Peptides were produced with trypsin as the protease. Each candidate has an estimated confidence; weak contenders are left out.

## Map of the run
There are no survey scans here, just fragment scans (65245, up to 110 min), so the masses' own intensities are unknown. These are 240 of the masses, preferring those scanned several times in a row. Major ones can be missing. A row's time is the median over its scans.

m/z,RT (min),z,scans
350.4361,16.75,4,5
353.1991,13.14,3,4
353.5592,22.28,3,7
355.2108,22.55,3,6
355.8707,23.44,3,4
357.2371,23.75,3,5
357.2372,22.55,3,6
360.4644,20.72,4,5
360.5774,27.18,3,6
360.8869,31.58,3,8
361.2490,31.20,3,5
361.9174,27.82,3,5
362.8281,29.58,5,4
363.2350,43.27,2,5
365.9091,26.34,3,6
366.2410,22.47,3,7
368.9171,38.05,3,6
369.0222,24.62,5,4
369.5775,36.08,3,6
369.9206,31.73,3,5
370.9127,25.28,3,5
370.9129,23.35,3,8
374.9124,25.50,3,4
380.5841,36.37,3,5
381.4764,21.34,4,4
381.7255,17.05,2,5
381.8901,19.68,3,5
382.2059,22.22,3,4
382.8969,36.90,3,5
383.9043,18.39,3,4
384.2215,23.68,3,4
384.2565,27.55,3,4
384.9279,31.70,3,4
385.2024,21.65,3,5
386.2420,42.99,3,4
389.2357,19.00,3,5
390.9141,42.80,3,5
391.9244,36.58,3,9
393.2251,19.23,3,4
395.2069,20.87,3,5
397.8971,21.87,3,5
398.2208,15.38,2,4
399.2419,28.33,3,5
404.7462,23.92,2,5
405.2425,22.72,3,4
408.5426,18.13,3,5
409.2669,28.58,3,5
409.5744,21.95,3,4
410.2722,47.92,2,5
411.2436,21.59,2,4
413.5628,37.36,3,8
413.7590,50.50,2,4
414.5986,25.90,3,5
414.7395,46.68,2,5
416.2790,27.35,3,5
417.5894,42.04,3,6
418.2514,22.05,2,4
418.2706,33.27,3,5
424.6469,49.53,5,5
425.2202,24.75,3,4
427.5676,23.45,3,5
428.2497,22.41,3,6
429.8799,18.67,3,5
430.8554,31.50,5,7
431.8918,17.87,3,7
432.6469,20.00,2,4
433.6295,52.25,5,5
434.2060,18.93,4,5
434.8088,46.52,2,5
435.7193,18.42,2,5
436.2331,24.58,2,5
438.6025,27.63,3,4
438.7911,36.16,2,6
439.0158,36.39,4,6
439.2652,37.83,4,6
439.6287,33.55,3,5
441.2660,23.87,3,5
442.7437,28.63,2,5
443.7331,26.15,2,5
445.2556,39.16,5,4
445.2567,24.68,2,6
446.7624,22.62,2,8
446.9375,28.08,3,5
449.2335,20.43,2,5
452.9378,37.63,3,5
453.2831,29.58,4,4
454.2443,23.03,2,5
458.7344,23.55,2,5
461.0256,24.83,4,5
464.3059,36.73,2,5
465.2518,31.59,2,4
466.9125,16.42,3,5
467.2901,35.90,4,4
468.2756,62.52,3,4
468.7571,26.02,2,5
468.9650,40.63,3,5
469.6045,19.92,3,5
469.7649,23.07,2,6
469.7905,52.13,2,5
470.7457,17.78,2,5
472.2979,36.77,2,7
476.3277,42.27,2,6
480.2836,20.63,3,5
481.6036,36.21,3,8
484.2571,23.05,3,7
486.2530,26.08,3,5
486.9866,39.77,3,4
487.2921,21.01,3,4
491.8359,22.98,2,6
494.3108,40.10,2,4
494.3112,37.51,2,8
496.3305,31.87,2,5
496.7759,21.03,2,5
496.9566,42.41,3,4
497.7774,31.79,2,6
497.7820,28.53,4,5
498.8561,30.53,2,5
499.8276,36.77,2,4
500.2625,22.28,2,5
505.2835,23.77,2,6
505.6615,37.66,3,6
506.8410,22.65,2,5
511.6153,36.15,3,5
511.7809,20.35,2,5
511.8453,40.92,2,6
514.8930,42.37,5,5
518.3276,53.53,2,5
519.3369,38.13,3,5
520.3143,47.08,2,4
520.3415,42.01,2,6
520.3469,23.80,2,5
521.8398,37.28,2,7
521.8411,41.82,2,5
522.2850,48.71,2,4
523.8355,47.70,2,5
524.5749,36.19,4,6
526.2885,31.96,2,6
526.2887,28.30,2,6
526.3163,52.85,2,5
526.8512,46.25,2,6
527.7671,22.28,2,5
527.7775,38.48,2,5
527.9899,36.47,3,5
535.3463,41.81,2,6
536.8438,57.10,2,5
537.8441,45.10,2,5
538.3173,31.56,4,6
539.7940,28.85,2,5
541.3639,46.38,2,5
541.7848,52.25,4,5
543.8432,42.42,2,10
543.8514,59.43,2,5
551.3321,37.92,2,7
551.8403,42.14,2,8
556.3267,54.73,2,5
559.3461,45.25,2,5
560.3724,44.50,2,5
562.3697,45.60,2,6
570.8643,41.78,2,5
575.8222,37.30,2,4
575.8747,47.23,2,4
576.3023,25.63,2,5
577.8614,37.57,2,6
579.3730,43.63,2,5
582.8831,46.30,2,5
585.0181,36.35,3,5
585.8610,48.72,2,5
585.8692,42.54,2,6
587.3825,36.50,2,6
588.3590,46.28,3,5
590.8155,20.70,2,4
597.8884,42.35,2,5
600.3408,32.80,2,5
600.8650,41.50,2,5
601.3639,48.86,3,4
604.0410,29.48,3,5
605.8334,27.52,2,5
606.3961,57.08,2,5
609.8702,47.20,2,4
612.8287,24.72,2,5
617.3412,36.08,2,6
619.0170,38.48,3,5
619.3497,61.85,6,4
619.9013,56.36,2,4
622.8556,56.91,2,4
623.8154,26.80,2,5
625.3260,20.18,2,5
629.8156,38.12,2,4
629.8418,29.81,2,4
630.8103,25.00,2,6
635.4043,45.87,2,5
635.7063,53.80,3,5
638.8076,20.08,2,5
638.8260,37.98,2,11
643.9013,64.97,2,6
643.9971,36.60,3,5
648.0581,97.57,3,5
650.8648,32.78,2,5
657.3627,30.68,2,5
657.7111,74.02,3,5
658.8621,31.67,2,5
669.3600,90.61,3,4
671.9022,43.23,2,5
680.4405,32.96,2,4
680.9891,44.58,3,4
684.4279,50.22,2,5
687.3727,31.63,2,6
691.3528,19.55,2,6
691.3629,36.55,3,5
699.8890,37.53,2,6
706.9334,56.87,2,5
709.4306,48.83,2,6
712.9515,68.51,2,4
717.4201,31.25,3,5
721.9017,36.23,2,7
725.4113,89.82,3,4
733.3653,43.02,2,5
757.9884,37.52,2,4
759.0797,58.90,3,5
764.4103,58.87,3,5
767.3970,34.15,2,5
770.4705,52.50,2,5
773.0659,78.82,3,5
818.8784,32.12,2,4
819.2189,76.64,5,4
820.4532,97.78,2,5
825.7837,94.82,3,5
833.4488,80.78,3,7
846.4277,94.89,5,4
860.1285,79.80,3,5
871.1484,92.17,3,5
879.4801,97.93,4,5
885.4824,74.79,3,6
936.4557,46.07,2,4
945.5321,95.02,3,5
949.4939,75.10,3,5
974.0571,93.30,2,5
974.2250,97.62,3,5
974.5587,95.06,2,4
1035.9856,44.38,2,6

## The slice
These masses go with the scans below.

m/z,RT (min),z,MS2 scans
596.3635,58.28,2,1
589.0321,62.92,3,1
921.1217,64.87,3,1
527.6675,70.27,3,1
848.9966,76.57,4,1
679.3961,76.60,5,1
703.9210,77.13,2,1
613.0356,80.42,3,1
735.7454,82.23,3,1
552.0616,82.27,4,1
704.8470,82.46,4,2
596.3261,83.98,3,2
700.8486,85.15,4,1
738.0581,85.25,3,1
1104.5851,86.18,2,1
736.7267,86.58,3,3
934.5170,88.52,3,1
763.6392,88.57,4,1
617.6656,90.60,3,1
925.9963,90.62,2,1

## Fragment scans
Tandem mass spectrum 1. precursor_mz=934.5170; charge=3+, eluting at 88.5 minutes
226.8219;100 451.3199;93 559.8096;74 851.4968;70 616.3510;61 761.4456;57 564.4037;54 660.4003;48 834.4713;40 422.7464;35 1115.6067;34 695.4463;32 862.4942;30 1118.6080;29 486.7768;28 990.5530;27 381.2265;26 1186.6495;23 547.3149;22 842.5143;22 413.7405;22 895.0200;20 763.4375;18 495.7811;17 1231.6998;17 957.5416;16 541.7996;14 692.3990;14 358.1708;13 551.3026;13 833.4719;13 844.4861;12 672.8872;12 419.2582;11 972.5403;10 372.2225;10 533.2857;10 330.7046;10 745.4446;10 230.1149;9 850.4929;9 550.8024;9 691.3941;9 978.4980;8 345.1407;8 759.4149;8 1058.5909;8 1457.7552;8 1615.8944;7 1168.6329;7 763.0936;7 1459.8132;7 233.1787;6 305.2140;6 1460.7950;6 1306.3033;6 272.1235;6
Interpreted peaks:
451.3199: y(1) +K(+304.21)
564.4037: y(2) +L
695.4463: y(3) +M
842.5143: y(4) +F
957.5416: y(5) +D
1058.5909: y(6) +T
1115.6067: y(7) +G
1186.6495: y(8) +A
1457.7552: y(11) +N(+0.98)GV
419.2582: b(1) +(+304.21)-N
547.3149: b(2) +Q
660.4003: b(3) +L
761.4456: b(4) +T
862.4942: b(5) +T
990.5530: b(6) +Q
1118.6080: b(7) +Q
1231.6998: b(8) +L
1459.8132: b(10) +IN(+0.98)
1615.8944: b(12) +GV
1168.6329: y(8)-H2O
833.4719: y(13)-H2O(2+)
844.4861: b(5)-H2O
972.5403: b(6)-H2O
230.1149: TQ internal
272.1235: N(+0.98)GV internal
345.1407: AGTD internal
358.1708: TQQ internal
305.2140: intact tag
Suggested sequence: (+304.21)-NQLTTQQLIN(+0.98)GVAGTDFMLK(+304.21)
Confidence: 0.98
Alternative assignments: none

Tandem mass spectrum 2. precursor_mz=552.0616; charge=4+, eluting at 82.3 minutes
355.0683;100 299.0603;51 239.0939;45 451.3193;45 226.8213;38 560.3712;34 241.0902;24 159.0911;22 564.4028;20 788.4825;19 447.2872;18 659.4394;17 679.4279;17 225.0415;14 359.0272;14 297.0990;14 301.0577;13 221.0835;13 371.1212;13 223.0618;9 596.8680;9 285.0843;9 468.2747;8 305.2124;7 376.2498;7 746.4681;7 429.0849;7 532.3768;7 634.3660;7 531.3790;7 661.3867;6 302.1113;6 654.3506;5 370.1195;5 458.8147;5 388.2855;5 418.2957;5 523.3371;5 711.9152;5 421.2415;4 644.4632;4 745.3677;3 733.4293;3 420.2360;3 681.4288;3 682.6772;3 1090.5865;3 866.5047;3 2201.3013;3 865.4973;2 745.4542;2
Interpreted peaks:
451.3193: y(1) +K(+304.21)
458.8147: y(5)(2+)
523.3371: y(6)(2+) +E
596.8680: y(7)(2+) +F
661.3867: y(8)(2+) +E
711.9152: y(9)(2+) +T
468.2747: b(1) +(+304.21)-Y
654.3506: b(2) +W
159.0911: imm W
305.2124: intact tag
Suggested sequence: (+304.21)-YWETEFEVLRPK(+304.21)
Confidence: 0.99
Alternative assignments: none

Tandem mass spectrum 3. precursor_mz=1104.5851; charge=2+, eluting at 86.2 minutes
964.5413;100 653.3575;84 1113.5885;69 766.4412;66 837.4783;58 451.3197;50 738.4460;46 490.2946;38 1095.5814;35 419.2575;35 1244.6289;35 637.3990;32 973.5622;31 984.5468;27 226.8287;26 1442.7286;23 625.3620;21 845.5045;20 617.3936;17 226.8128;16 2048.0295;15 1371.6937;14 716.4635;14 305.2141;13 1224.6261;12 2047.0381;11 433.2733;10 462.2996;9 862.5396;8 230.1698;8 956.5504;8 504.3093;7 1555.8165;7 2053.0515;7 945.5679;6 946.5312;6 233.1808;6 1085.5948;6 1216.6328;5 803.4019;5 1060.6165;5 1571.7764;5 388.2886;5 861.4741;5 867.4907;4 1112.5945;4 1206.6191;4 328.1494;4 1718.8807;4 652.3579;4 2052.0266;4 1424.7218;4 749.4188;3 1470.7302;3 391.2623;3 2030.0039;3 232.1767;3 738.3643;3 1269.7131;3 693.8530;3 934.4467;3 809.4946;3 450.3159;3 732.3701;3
Interpreted peaks:
451.3197: y(1) +K(+304.21)
637.3990: y(2) +W
738.4460: y(3) +T
867.4907: y(4) +E
964.5413: y(5) +P
1095.5814: y(6) +M
1224.6261: y(7) +E
1371.6937: y(8) +F
1442.7286: y(9) +A
1555.8165: y(10) +I
1718.8807: y(11) +Y
419.2575: b(1) +(+304.21)-N
490.2946: b(2) +A
653.3575: b(3) +Y
766.4412: b(4) +I
837.4783: b(5) +A
984.5468: b(6) +F
1113.5885: b(7) +E
1244.6289: b(8) +M
1470.7302: b(10) +PE
1571.7764: b(11) +T
946.5312: y(5)-H2O
1206.6191: y(7)-H2O
1424.7218: y(9)-H2O
749.4188: b(4)-NH3
391.2623: a(1)
462.2996: a(2)
625.3620: a(3)
956.5504: a(6)
1085.5948: a(7)
1216.6328: a(8)
328.1494: PET internal
305.2141: intact tag
Suggested sequence: (+304.21)-NAYIAFEMPETWK(+304.21)
Confidence: 0.99
Alternative assignments: none

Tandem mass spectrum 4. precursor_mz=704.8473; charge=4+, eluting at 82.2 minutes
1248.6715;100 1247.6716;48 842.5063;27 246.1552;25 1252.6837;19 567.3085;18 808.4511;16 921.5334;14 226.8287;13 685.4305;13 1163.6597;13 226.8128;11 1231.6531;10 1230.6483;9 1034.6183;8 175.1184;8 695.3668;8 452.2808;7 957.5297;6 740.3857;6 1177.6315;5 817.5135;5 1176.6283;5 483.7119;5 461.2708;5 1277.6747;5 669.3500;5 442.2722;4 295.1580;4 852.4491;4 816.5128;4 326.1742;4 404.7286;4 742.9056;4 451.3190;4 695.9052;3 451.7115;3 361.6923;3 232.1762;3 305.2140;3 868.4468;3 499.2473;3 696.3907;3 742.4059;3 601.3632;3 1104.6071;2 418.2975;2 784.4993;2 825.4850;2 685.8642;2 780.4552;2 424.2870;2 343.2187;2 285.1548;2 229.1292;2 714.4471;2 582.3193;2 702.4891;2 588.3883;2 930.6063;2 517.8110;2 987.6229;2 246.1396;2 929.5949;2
Interpreted peaks:
175.1184: y(1) +R
685.8642: y(9)(2+)
742.4059: y(10)(2+) +L
852.4491: y(12)(2+) +GY
442.2722: b(1) +(+304.21)-H
295.1580: b(2)(2+) +M(+15.99)
483.7119: b(5)(2+) +MMD
305.2140: intact tag
742.9056: y(10)(2+) isotope
Suggested sequence: (+304.21)-HM(+15.99)MMDFGYLEETFEAGK(+304.21)R
Confidence: 0.75
Alternative assignments: (+304.21)-HMMM(+15.99)DFGYLEETFEAGK(+304.21)R [0.10]; (+304.21)-HMM(+15.99)MDFGYLEETFEAGK(+304.21)R [0.05]
Further peaks fit a co-eluting peptide: (+304.21)-FDQLLLEAR (2+), giving y(2) 246.1552, b(2) 567.3085, y(5) 601.3632, b(3) 695.3668, y(6) 714.4471, b(4) 808.4511, y(7) 842.5063, b(5) 921.5334, y(8) 957.5297, b(6) 1034.6183, b(7) 1163.6597

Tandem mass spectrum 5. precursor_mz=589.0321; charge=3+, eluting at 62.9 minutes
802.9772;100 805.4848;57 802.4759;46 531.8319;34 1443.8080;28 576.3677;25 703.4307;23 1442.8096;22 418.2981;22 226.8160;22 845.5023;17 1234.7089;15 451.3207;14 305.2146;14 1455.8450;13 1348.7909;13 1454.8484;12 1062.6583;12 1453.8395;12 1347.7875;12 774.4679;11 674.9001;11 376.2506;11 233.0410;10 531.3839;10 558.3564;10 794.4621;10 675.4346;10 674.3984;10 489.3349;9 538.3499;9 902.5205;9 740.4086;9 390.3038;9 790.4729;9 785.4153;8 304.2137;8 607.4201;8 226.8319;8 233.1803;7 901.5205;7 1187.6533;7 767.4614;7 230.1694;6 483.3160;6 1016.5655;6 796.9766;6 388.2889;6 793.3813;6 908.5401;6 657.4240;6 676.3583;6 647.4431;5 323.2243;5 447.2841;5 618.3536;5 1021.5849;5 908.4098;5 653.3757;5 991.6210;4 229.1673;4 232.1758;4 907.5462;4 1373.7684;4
Interpreted peaks:
607.4201: y(2) +K(+304.21)R
304.2137: y(2)(2+)
991.6210: y(6)
1062.6583: y(7) +A
531.8319: y(7)(2+)
1234.7089: y(9) +GD
1347.7875: y(10) +I
674.3984: y(10)(2+)
418.2981: b(1) +(+304.21)-L
531.3839: b(2) +I
703.4307: b(4) +GD
774.4679: b(5) +A
845.5023: b(6) +A
790.4729: y(4)-NH3
390.3038: a(1)
675.4346: a(4)
305.2146: intact tag
674.9001: y(10)(2+) isotope
1348.7909: y(10) isotope
Suggested sequence: (+304.21)-LIGDAALAEK(+304.21)R
Confidence: 0.99
Alternative assignments: none

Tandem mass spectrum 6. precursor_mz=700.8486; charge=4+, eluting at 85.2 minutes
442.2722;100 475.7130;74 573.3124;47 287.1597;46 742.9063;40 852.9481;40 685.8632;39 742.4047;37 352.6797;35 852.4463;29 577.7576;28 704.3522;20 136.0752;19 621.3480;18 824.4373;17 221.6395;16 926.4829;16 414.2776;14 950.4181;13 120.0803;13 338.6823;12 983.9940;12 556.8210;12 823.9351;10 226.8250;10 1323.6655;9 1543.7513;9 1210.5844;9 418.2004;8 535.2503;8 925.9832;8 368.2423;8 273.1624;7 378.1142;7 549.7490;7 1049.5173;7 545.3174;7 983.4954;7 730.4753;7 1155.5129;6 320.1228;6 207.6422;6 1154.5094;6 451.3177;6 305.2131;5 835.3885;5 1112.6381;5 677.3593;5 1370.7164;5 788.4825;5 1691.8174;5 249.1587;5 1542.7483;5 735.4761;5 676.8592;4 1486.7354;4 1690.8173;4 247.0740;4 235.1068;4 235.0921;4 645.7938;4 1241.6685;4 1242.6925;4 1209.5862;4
Interpreted peaks:
735.4761: y(4)
368.2423: y(4)(2+)
1112.6381: y(7) +TFE
556.8210: y(7)(2+)
1241.6685: y(8) +E
621.3480: y(8)(2+)
1370.7164: y(9) +E
685.8632: y(9)(2+)
742.4047: y(10)(2+) +L
823.9351: y(11)(2+) +Y
852.4463: y(12)(2+) +G
925.9832: y(13)(2+) +F
983.4954: y(14)(2+) +D
442.2722: b(1) +(+304.21)-H
221.6395: b(1)(2+)
573.3124: b(2) +M
287.1597: b(2)(2+)
704.3522: b(3) +M
352.6797: b(3)(2+)
835.3885: b(4) +M
418.2004: b(4)(2+)
950.4181: b(5) +D
475.7130: b(5)(2+)
1154.5094: b(7) +FG
577.7576: b(7)(2+)
676.8592: y(9)-H2O(2+)
414.2776: a(1)
545.3174: a(2)
247.0740: MD internal
320.1228: DFG internal
378.1142: MMD internal
120.0803: imm F
136.0752: imm Y
305.2131: intact tag
677.3593: y(9)-H2O(2+) isotope
742.9063: y(10)(2+) isotope
824.4373: y(11)(2+) isotope
852.9481: y(12)(2+) isotope
926.4829: y(13)(2+) isotope
983.9940: y(14)(2+) isotope
1155.5129: b(7) isotope
Suggested sequence: (+304.21)-HMMMDFGYLEETFEAGK(+304.21)R
Confidence: 0.99
Alternative assignments: none

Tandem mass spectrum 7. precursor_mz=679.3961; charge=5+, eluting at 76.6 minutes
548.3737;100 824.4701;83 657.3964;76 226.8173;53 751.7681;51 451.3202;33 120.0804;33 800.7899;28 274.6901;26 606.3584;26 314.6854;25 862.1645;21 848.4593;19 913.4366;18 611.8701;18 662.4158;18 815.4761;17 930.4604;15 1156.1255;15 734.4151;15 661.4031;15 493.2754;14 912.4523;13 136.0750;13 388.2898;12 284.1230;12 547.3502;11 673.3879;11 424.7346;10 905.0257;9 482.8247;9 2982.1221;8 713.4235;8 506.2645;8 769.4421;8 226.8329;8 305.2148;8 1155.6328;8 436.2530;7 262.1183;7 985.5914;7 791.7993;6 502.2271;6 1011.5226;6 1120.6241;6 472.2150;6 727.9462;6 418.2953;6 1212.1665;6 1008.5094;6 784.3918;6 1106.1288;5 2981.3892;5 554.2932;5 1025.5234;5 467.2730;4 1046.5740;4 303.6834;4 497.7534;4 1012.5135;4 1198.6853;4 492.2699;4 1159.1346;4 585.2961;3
Interpreted peaks:
451.3202: y(1) +K(+304.21)
548.3737: y(2) +P
274.6901: y(2)(2+)
662.4158: y(3) +N
418.2953: b(1) +(+304.21)-I
482.8247: b(3)(2+) +NK(+304.21)
547.3502: b(4)(2+) +E
611.8701: b(5)(2+) +E
661.4031: b(6)(2+) +V
769.4421: b(8)(2+) +SE
985.5914: b(9)(2+) +K(+304.21)
657.3964: b(9)(3+)
713.4235: b(11)(3+) +PA
751.7681: b(12)(3+) +D
800.7899: b(13)(3+) +F
824.4701: b(14)(3+) +A
862.1645: b(15)(3+) +I
262.1183: FN internal
284.1230: PAD internal
502.2271: PADFA internal
120.0804: imm F
305.2148: intact tag
Suggested sequence: (+304.21)-INK(+304.21)EEVSEK(+304.21)PADFAIFNPK(+304.21)
Confidence: 0.99
Alternative assignments: none

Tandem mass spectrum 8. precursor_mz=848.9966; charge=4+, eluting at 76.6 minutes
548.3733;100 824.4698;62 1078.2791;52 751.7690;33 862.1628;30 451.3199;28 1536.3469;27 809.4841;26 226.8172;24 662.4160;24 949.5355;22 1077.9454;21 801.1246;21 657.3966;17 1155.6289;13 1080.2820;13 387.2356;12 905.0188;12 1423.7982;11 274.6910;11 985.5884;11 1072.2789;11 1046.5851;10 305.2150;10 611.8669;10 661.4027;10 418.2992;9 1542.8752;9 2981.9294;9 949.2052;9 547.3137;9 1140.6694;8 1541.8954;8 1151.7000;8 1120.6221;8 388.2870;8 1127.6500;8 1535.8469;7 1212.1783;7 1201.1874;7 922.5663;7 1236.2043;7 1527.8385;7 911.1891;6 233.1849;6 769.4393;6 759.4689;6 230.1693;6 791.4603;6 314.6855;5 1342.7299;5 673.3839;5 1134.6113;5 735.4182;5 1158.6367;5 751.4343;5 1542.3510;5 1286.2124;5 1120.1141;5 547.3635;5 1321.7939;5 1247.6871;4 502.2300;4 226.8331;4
Same neutral mass as scan 7, at another charge and at about the same time. Shared peaks include scan 7's b(9)(3+), b(12)(3+), b(14)(3+), b(15)(3+), y(1), y(2), y(2)(2+) and y(3).
Interpreted peaks:
451.3199: y(1) +K(+304.21)
548.3733: y(2) +P
274.6910: y(2)(2+)
662.4160: y(3) +N
809.4841: y(4) +F
922.5663: y(5) +I
1140.6694: y(7) +FA
1423.7982: y(10) +PAD
418.2992: b(1) +(+304.21)-I
611.8669: b(5)(2+)
1321.7939: b(6) +V
661.4027: b(6)(2+)
769.4393: b(8)(2+) +SE
985.5884: b(9)(2+) +K(+304.21)
657.3966: b(9)(3+)
751.7690: b(12)(3+) +PAD
1236.2043: b(14)(2+) +FA
824.4698: b(14)(3+)
862.1628: b(15)(3+) +I
911.1891: b(16)(3+) +F
949.2052: b(17)(3+) +N
502.2300: PADFA internal
305.2150: intact tag
949.5355: b(17)(3+) isotope
Suggested sequence: (+304.21)-INK(+304.21)EEVSEK(+304.21)PADFAIFNPK(+304.21)
Confidence: 0.99
Alternative assignments: none

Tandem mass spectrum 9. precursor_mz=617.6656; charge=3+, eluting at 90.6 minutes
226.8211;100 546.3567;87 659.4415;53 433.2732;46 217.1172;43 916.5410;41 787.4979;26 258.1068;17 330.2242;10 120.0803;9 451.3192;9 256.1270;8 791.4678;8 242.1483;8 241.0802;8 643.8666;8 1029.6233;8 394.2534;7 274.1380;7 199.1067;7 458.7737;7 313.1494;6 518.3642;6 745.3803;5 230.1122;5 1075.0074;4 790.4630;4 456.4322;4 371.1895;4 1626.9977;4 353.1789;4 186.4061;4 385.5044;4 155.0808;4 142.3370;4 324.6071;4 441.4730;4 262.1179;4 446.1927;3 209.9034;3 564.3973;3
Interpreted peaks:
217.1172: y(2) +PT
274.1380: y(3) +G
433.2732: b(1) +(+304.21)-Q
546.3567: b(2) +L
659.4415: b(3) +L
787.4979: b(4) +Q
916.5410: b(5) +E
1029.6233: b(6) +L
199.1067: y(2)-H2O
256.1270: y(3)-H2O
313.1494: y(4)-H2O
518.3642: a(2)
155.0808: GP internal
230.1122: QE-CO internal
242.1483: LQ internal
258.1068: QE internal
262.1179: FGG internal
353.1789: LQE-H2O internal
371.1895: LQE internal
120.0803: imm F
Suggested sequence: (+304.21)-QLLQELQESFGGPT
Confidence: 0.99
Alternative assignments: none

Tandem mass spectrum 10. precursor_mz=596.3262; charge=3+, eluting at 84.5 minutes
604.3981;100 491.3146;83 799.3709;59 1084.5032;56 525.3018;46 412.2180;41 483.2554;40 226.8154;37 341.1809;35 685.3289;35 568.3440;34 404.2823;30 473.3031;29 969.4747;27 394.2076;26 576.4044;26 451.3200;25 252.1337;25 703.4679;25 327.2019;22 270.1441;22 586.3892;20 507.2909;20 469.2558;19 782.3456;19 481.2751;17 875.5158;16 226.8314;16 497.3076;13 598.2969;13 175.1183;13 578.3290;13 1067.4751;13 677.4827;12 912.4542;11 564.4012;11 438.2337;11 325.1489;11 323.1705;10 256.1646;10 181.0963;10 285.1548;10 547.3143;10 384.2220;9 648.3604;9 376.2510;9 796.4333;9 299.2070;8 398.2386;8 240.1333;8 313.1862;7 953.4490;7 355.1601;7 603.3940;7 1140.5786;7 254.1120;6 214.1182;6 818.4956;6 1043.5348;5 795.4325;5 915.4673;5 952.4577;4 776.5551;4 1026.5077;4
Interpreted peaks:
175.1183: y(1) +R
469.2558: y(3) +FF
598.2969: y(4) +E
685.3289: y(5) +S
799.3709: y(6) +N
912.4542: y(7) +L
969.4747: y(8) +G
1084.5032: y(9) +N(+0.98)
404.2823: b(1) +(+304.21)-V
491.3146: b(2) +S
604.3981: b(3) +L
703.4679: b(4) +V
818.4956: b(5) +N(+0.98)
875.5158: b(6) +G
782.3456: y(6)-NH3
952.4577: y(8)-NH3
1067.4751: y(9)-NH3
473.3031: b(2)-H2O
586.3892: b(3)-H2O
576.4044: a(3)
285.1548: GLN internal
Suggested sequence: (+304.21)-VSLVN(+0.98)GLNSEFFR
Confidence: 0.99
Alternative assignments: none

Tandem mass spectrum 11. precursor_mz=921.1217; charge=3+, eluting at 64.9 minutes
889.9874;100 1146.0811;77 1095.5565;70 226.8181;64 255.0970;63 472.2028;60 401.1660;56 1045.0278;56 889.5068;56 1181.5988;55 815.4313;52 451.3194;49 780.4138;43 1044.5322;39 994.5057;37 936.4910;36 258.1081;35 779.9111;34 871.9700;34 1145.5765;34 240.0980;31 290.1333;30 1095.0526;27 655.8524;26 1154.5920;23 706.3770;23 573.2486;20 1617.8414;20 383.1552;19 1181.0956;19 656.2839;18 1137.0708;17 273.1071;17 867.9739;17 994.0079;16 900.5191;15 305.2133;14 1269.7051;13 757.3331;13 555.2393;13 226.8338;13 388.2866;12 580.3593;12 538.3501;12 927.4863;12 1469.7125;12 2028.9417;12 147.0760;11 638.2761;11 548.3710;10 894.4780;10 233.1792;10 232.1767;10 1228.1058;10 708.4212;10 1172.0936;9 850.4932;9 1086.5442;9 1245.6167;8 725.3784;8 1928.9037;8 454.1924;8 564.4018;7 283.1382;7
Interpreted peaks:
451.3194: y(1) +K(+304.21)
580.3593: y(2) +E
708.4212: y(3) +Q
894.4780: y(5) +GE
1154.5920: y(7) +PY
655.8524: y(8)(2+) +R
706.3770: y(9)(2+) +T
779.9111: y(10)(2+) +F
815.4313: y(11)(2+) +A
871.9700: y(12)(2+) +L
936.4910: y(13)(2+) +E
994.0079: y(14)(2+) +D
1044.5322: y(15)(2+) +T
1095.0526: y(16)(2+) +T
1145.5765: y(17)(2+) +T
1181.0956: y(18)(2+) +A
273.1071: b(2) +(+42.01)-TE
401.1660: b(3) +Q
472.2028: b(4) +A
573.2486: b(5) +T
927.4863: y(13)-H2O(2+)
1086.5442: y(16)-NH3(2+)
1137.0708: y(17)-NH3(2+)
1172.0936: y(18)-H2O(2+)
255.0970: b(2)-H2O
383.1552: b(3)-H2O
454.1924: b(4)-H2O
555.2393: b(5)-H2O
656.2839: b(6)-H2O
757.3331: b(7)-H2O
240.0980: EQ-H2O internal
258.1081: EQ internal
305.2133: intact tag
780.4138: y(10)(2+) isotope
994.5057: y(14)(2+) isotope
1045.0278: y(15)(2+) isotope
1146.0811: y(17)(2+) isotope
Suggested sequence: (+42.01)-TEQATTTDELAFTRPYGEQEK(+304.21)
Confidence: 0.99
Alternative assignments: none

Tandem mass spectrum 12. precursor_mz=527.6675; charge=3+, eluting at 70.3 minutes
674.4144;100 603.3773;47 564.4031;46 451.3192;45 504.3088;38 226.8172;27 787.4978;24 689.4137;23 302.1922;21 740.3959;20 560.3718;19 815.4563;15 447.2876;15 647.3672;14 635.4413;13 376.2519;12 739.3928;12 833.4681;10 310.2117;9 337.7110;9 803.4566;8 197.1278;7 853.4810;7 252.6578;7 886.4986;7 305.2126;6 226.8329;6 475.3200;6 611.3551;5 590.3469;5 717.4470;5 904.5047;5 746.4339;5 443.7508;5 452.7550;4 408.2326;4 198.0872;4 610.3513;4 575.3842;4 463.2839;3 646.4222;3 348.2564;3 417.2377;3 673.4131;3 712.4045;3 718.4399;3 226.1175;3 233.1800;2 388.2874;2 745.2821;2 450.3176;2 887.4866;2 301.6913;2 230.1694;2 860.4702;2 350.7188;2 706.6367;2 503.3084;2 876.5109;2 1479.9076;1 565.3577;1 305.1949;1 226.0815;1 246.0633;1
Interpreted peaks:
451.3192: y(1) +K(+304.21)
564.4031: y(2) +I
635.4413: y(3) +A
603.3773: y(9)(2+)
376.2519: b(1) +(+304.21)-A
475.3200: b(2) +V
590.3469: b(3) +D
647.3672: b(4) +G
746.4339: b(5) +V
833.4681: b(6) +S
815.4563: b(6)-H2O
348.2564: a(1)
718.4399: a(5)
305.2126: intact tag
Suggested sequence: (+304.21)-AVDGVSIAIK(+304.21)
Confidence: 0.99
Alternative assignments: none

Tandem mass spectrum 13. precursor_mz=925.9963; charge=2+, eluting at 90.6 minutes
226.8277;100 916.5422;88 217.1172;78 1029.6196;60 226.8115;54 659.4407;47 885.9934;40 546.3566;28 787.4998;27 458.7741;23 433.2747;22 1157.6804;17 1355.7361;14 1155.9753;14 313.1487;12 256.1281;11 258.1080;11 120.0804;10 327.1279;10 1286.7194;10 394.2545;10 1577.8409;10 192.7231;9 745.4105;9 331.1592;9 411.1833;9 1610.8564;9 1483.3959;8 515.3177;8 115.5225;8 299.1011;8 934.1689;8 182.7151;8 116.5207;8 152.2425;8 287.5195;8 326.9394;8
Same neutral mass as scan 9, at another charge and at about the same time. Recurring here: that scan's b(1), b(2), b(3), b(4), b(5), b(6) and y(2).
Interpreted peaks:
217.1172: y(2) +PT
331.1592: y(4) +GG
433.2747: b(1) +(+304.21)-Q
546.3566: b(2) +L
659.4407: b(3) +L
787.4998: b(4) +Q
916.5422: b(5) +E
1029.6196: b(6) +L
1157.6804: b(7) +Q
1286.7194: b(8) +E
1577.8409: b(11) +SFG
256.1281: y(3)-H2O
313.1487: y(4)-H2O
1355.7361: b(9)-H2O
258.1080: QE internal
120.0804: imm F
Suggested sequence: (+304.21)-QLLQELQESFGGPT
Confidence: 0.99
Alternative assignments: none

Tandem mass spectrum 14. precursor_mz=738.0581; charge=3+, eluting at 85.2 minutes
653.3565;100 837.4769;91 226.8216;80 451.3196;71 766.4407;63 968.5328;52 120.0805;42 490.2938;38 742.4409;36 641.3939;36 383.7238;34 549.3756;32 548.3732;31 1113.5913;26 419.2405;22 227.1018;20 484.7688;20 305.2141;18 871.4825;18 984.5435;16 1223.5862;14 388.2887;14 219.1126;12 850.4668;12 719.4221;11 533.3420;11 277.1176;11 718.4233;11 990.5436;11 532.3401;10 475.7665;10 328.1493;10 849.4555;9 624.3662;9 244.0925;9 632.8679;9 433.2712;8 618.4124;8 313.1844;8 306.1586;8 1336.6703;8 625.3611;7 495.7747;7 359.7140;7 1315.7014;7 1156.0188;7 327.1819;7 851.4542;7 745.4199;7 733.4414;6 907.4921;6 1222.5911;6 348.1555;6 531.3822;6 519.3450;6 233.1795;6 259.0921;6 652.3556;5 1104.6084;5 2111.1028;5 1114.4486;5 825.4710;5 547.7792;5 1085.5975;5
Against scan 3, this peptide measures about 4.00 Da heavier. Shared peaks include scan 3's b(2), b(3), b(4), b(5), b(6), b(7) and y(1). Moved by the same mass: scan 3's y(2) to 641.3939, y(3) to 742.4409, y(4) to 871.4825, y(5) to 968.5328.
Interpreted peaks:
451.3196: y(1) +K(+304.21)
641.3939: y(2) +W(+3.99)
742.4409: y(3) +T
871.4825: y(4) +E
968.5328: y(5) +P
484.7688: y(5)(2+)
490.2938: b(2) +(+304.21)-NA
653.3565: b(3) +Y
766.4407: b(4) +I
837.4769: b(5) +A
984.5435: b(6) +F
1113.5913: b(7) +E
624.3662: y(2)-NH3
475.7665: y(5)-H2O(2+)
625.3611: a(3)
1085.5975: a(7)
219.1126: AF internal
227.1018: PE internal
277.1176: FE internal
328.1493: PET internal
348.1555: AFE internal
120.0805: imm F
305.2141: intact tag
Suggested sequence: (+304.21)-NAYIAFEMPETW(+3.99)K(+304.21)
Confidence: 0.90
Alternative assignments: none

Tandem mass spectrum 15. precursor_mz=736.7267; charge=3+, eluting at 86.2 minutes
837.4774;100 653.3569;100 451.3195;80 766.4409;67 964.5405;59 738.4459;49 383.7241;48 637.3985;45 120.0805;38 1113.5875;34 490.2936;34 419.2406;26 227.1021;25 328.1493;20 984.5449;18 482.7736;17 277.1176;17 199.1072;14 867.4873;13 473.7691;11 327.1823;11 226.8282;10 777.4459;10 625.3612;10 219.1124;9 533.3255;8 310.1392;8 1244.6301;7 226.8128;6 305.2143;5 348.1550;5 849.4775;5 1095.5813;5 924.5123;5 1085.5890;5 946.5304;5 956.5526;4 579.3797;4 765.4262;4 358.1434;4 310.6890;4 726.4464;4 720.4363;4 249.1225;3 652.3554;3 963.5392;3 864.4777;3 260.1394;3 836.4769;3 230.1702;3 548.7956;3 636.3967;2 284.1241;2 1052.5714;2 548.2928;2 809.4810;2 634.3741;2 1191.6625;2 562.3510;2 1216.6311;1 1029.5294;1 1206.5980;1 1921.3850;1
Same neutral mass as scan 3, at another charge and at about the same time. Recurring here: that scan's b(7), b(8), y(1), y(2), y(3), y(4), y(5) and y(6).
Interpreted peaks:
451.3195: y(1) +K(+304.21)
637.3985: y(2) +W
738.4459: y(3) +T
867.4873: y(4) +E
964.5405: y(5) +P
482.7736: y(5)(2+)
1095.5813: y(6) +M
548.2928: y(6)(2+)
490.2936: b(2) +(+304.21)-NA
653.3569: b(3) +Y
766.4409: b(4) +I
837.4774: b(5) +A
984.5449: b(6) +F
1113.5875: b(7) +E
1244.6301: b(8) +M
310.6890: y(2)-NH3(2+)
720.4363: y(3)-H2O
849.4775: y(4)-H2O
946.5304: y(5)-H2O
473.7691: y(5)-H2O(2+)
625.3612: a(3)
809.4810: a(5)
956.5526: a(6)
1085.5890: a(7)
1216.6311: a(8)
199.1072: PE-CO internal
219.1124: AF internal
227.1021: PE internal
249.1225: FE-CO internal
277.1176: FE internal
310.1392: PET-H2O internal
328.1493: PET internal
348.1550: AFE internal
358.1434: EMP internal
120.0805: imm F
305.2143: intact tag
548.7956: y(6)(2+) isotope
Suggested sequence: (+304.21)-NAYIAFEMPETWK(+304.21)
Confidence: 0.99
Alternative assignments: none

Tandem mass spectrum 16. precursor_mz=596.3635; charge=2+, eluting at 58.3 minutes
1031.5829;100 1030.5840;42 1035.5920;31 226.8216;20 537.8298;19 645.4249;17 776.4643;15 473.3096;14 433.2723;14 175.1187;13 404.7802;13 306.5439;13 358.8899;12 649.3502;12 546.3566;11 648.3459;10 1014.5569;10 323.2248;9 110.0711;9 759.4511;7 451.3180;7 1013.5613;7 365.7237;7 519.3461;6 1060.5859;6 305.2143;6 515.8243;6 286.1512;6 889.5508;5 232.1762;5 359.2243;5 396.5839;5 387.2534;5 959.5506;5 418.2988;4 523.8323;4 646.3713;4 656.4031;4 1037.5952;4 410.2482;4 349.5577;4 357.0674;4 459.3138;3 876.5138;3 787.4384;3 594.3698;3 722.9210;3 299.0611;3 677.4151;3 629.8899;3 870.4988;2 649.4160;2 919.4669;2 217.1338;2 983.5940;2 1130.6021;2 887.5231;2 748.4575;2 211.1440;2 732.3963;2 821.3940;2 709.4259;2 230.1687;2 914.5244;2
Interpreted peaks:
175.1187: y(1) +R
646.3713: y(5)
759.4511: y(6) +I
433.2723: b(1) +(+304.21)-Q
546.3566: b(2) +I
645.4249: b(3) +V
776.4643: b(4) +M
889.5508: b(5) +L
286.1512: y(2)-NH3
305.2143: intact tag
Suggested sequence: (+304.21)-QIVMLQR
Confidence: 0.80
Alternative assignments: none

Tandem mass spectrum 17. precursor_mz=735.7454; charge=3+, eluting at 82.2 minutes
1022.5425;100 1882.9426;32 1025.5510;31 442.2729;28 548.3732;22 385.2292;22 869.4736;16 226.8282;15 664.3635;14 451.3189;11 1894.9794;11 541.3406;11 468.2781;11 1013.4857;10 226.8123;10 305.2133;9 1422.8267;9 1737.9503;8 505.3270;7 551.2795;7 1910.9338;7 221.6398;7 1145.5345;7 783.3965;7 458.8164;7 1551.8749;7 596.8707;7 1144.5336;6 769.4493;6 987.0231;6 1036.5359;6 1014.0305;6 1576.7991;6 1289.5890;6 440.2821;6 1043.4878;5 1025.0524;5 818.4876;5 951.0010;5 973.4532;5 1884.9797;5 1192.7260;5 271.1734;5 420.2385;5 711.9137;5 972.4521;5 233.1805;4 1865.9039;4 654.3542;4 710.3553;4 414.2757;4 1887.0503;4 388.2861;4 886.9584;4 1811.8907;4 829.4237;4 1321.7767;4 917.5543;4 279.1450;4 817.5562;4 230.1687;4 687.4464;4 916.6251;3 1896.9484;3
Same neutral mass as scan 2, at another charge and at about the same time. The peaks in common include scan 2's b(1), b(2), y(1), y(5)(2+), y(7)(2+) and y(9)(2+).
Interpreted peaks:
451.3189: y(1) +K(+304.21)
548.3732: y(2) +P
817.5562: y(4) +LR
916.6251: y(5) +V
458.8164: y(5)(2+)
1192.7260: y(7) +FE
596.8707: y(7)(2+)
1321.7767: y(8) +E
1422.8267: y(9) +T
711.9137: y(9)(2+)
1551.8749: y(10) +E
1737.9503: y(11) +W
869.4736: y(11)(2+)
468.2781: b(1) +(+304.21)-Y
654.3542: b(2) +W
783.3965: b(3) +E
1013.4857: b(5) +TE
1289.5890: b(7) +FE
829.4237: b(10)(2+) +VLR
687.4464: y(3)-NH3
440.2821: a(1)
305.2133: intact tag
Suggested sequence: (+304.21)-YWETEFEVLRPK(+304.21)
Confidence: 0.99
Alternative assignments: none

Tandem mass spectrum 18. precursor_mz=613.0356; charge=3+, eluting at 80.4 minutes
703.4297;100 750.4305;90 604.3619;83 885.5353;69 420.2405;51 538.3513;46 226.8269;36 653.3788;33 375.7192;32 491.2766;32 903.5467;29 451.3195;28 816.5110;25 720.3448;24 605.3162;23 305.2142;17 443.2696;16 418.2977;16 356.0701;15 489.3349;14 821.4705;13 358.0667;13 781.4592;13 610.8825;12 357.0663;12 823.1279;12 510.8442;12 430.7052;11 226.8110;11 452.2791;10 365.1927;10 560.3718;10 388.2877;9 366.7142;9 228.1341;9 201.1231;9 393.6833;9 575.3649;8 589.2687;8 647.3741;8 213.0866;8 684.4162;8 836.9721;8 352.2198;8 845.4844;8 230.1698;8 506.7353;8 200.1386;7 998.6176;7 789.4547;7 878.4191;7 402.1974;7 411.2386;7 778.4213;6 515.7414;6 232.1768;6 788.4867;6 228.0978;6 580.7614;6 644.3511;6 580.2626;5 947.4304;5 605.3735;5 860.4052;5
Interpreted peaks:
451.3195: y(1) +K(+304.21)
538.3513: y(2) +S
653.3788: y(3) +D
750.4305: y(4) +P
375.7192: y(4)(2+)
821.4705: y(5) +A
411.2386: y(5)(2+)
418.2977: b(1) +(+304.21)-L
489.3349: b(2) +A
604.3619: b(3) +D
703.4297: b(4) +V
816.5110: b(5) +I
903.5467: b(6) +S
366.7142: y(4)-H2O(2+)
885.5353: b(6)-H2O
998.6176: b(7)-H2O
201.1231: IS internal
213.0866: PD internal
305.2142: intact tag
Suggested sequence: (+304.21)-LADVISIAPDSK(+304.21)
Confidence: 0.99
Alternative assignments: none

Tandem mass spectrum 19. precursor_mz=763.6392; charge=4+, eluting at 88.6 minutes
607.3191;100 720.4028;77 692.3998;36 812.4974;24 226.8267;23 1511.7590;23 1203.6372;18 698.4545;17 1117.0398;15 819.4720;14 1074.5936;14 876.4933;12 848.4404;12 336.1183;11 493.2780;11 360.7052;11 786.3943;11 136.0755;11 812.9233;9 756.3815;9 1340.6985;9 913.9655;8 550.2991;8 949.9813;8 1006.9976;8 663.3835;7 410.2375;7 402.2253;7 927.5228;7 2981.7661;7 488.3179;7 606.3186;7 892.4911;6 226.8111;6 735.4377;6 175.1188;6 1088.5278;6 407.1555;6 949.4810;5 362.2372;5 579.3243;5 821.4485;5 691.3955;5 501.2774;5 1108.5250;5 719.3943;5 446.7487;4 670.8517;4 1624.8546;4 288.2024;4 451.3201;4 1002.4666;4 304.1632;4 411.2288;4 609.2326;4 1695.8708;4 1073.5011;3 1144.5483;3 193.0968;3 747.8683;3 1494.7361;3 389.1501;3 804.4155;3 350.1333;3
Interpreted peaks:
175.1188: y(1) +R
288.2024: y(2) +L
488.3179: y(4) +TV
698.4545: y(6) +PL
812.4974: y(7) +N
927.5228: y(8) +D
1074.5936: y(9) +F
1203.6372: y(10) +E
1340.6985: y(11) +H
670.8517: y(11)(2+)
1511.7590: y(13) +GN
756.3815: y(13)(2+)
1624.8546: y(14) +I
812.9233: y(14)(2+)
1695.8708: y(15) +A
848.4404: y(15)(2+)
913.9655: y(16)(2+) +M
949.4810: y(17)(2+) +A
1006.9976: y(18)(2+) +D
1088.5278: y(19)(2+) +Y
1117.0398: y(20)(2+) +G
362.2372: b(1) +(+304.21)-G
493.2780: b(2) +M
607.3191: b(3) +N
720.4028: b(4) +L
819.4720: b(5) +V
876.4933: b(6) +G
1494.7361: y(13)-NH3
747.8683: y(13)-NH3(2+)
804.4155: y(14)-NH3(2+)
1108.5250: y(20)-NH3(2+)
579.3243: a(3)
336.1183: GYD internal
350.1333: YDA internal
389.1501: DAMA internal
407.1555: GYDA internal
136.0755: imm Y
949.9813: y(17)(2+) isotope
Suggested sequence: (+304.21)-GMNLVGYDAMAIGNHEFDNPLTVLR
Confidence: 0.99
Alternative assignments: none

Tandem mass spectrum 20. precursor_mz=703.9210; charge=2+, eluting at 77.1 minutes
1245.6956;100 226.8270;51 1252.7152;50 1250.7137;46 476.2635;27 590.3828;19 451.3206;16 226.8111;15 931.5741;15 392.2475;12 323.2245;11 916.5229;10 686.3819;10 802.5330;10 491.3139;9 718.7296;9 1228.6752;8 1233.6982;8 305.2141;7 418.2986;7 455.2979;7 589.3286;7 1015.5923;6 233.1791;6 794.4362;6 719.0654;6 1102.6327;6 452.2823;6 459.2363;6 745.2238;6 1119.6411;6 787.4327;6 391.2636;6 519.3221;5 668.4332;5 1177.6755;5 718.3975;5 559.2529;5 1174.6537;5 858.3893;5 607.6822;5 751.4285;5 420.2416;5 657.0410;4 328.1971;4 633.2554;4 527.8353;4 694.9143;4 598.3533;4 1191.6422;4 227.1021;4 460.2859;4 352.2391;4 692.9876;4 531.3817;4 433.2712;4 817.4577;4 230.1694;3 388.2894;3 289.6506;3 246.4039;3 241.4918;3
Interpreted peaks:
476.2635: y(4)
817.4577: y(7) +IVE
916.5229: y(8) +V
1015.5923: y(9) +V
392.2475: b(1) +(+304.21)-S
491.3139: b(2) +V
590.3828: b(3) +V
802.5330: b(5) +IV
931.5741: b(6) +E
1119.6411: b(8) +MG
328.1971: y(3)-NH3
459.2363: y(4)-NH3
694.9143: p-H2O(2+)
305.2141: intact tag
Suggested sequence: (+304.21)-SVVIVEMGLR
Confidence: 0.99
Alternative assignments: none

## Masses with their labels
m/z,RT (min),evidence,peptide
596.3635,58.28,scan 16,(+304.21)-QIVMLQR (uncertain)
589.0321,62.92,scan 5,(+304.21)-LIGDAALAEK(+304.21)R
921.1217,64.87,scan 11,(+42.01)-TEQATTTDELAFTRPYGEQEK(+304.21)
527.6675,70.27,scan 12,(+304.21)-AVDGVSIAIK(+304.21)
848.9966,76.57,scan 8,(+304.21)-INK(+304.21)EEVSEK(+304.21)PADFAIFNPK(+304.21)
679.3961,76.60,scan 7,(+304.21)-INK(+304.21)EEVSEK(+304.21)PADFAIFNPK(+304.21)
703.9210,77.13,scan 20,(+304.21)-SVVIVEMGLR
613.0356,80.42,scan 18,(+304.21)-LADVISIAPDSK(+304.21)
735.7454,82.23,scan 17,(+304.21)-YWETEFEVLRPK(+304.21)
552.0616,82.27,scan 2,(+304.21)-YWETEFEVLRPK(+304.21)
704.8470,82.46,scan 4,(+304.21)-HM(+15.99)MMDFGYLEETFEAGK(+304.21)R (site uncertain)
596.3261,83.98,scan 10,(+304.21)-VSLVN(+0.98)GLNSEFFR
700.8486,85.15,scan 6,(+304.21)-HMMMDFGYLEETFEAGK(+304.21)R
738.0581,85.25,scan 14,(+304.21)-NAYIAFEMPETW(+3.99)K(+304.21)
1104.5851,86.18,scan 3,(+304.21)-NAYIAFEMPETWK(+304.21)
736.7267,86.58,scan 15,(+304.21)-NAYIAFEMPETWK(+304.21)
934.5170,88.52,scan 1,(+304.21)-NQLTTQQLIN(+0.98)GVAGTDFMLK(+304.21)
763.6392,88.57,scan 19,(+304.21)-GMNLVGYDAMAIGNHEFDNPLTVLR
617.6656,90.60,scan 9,(+304.21)-QLLQELQESFGGPT
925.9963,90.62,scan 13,(+304.21)-QLLQELQESFGGPT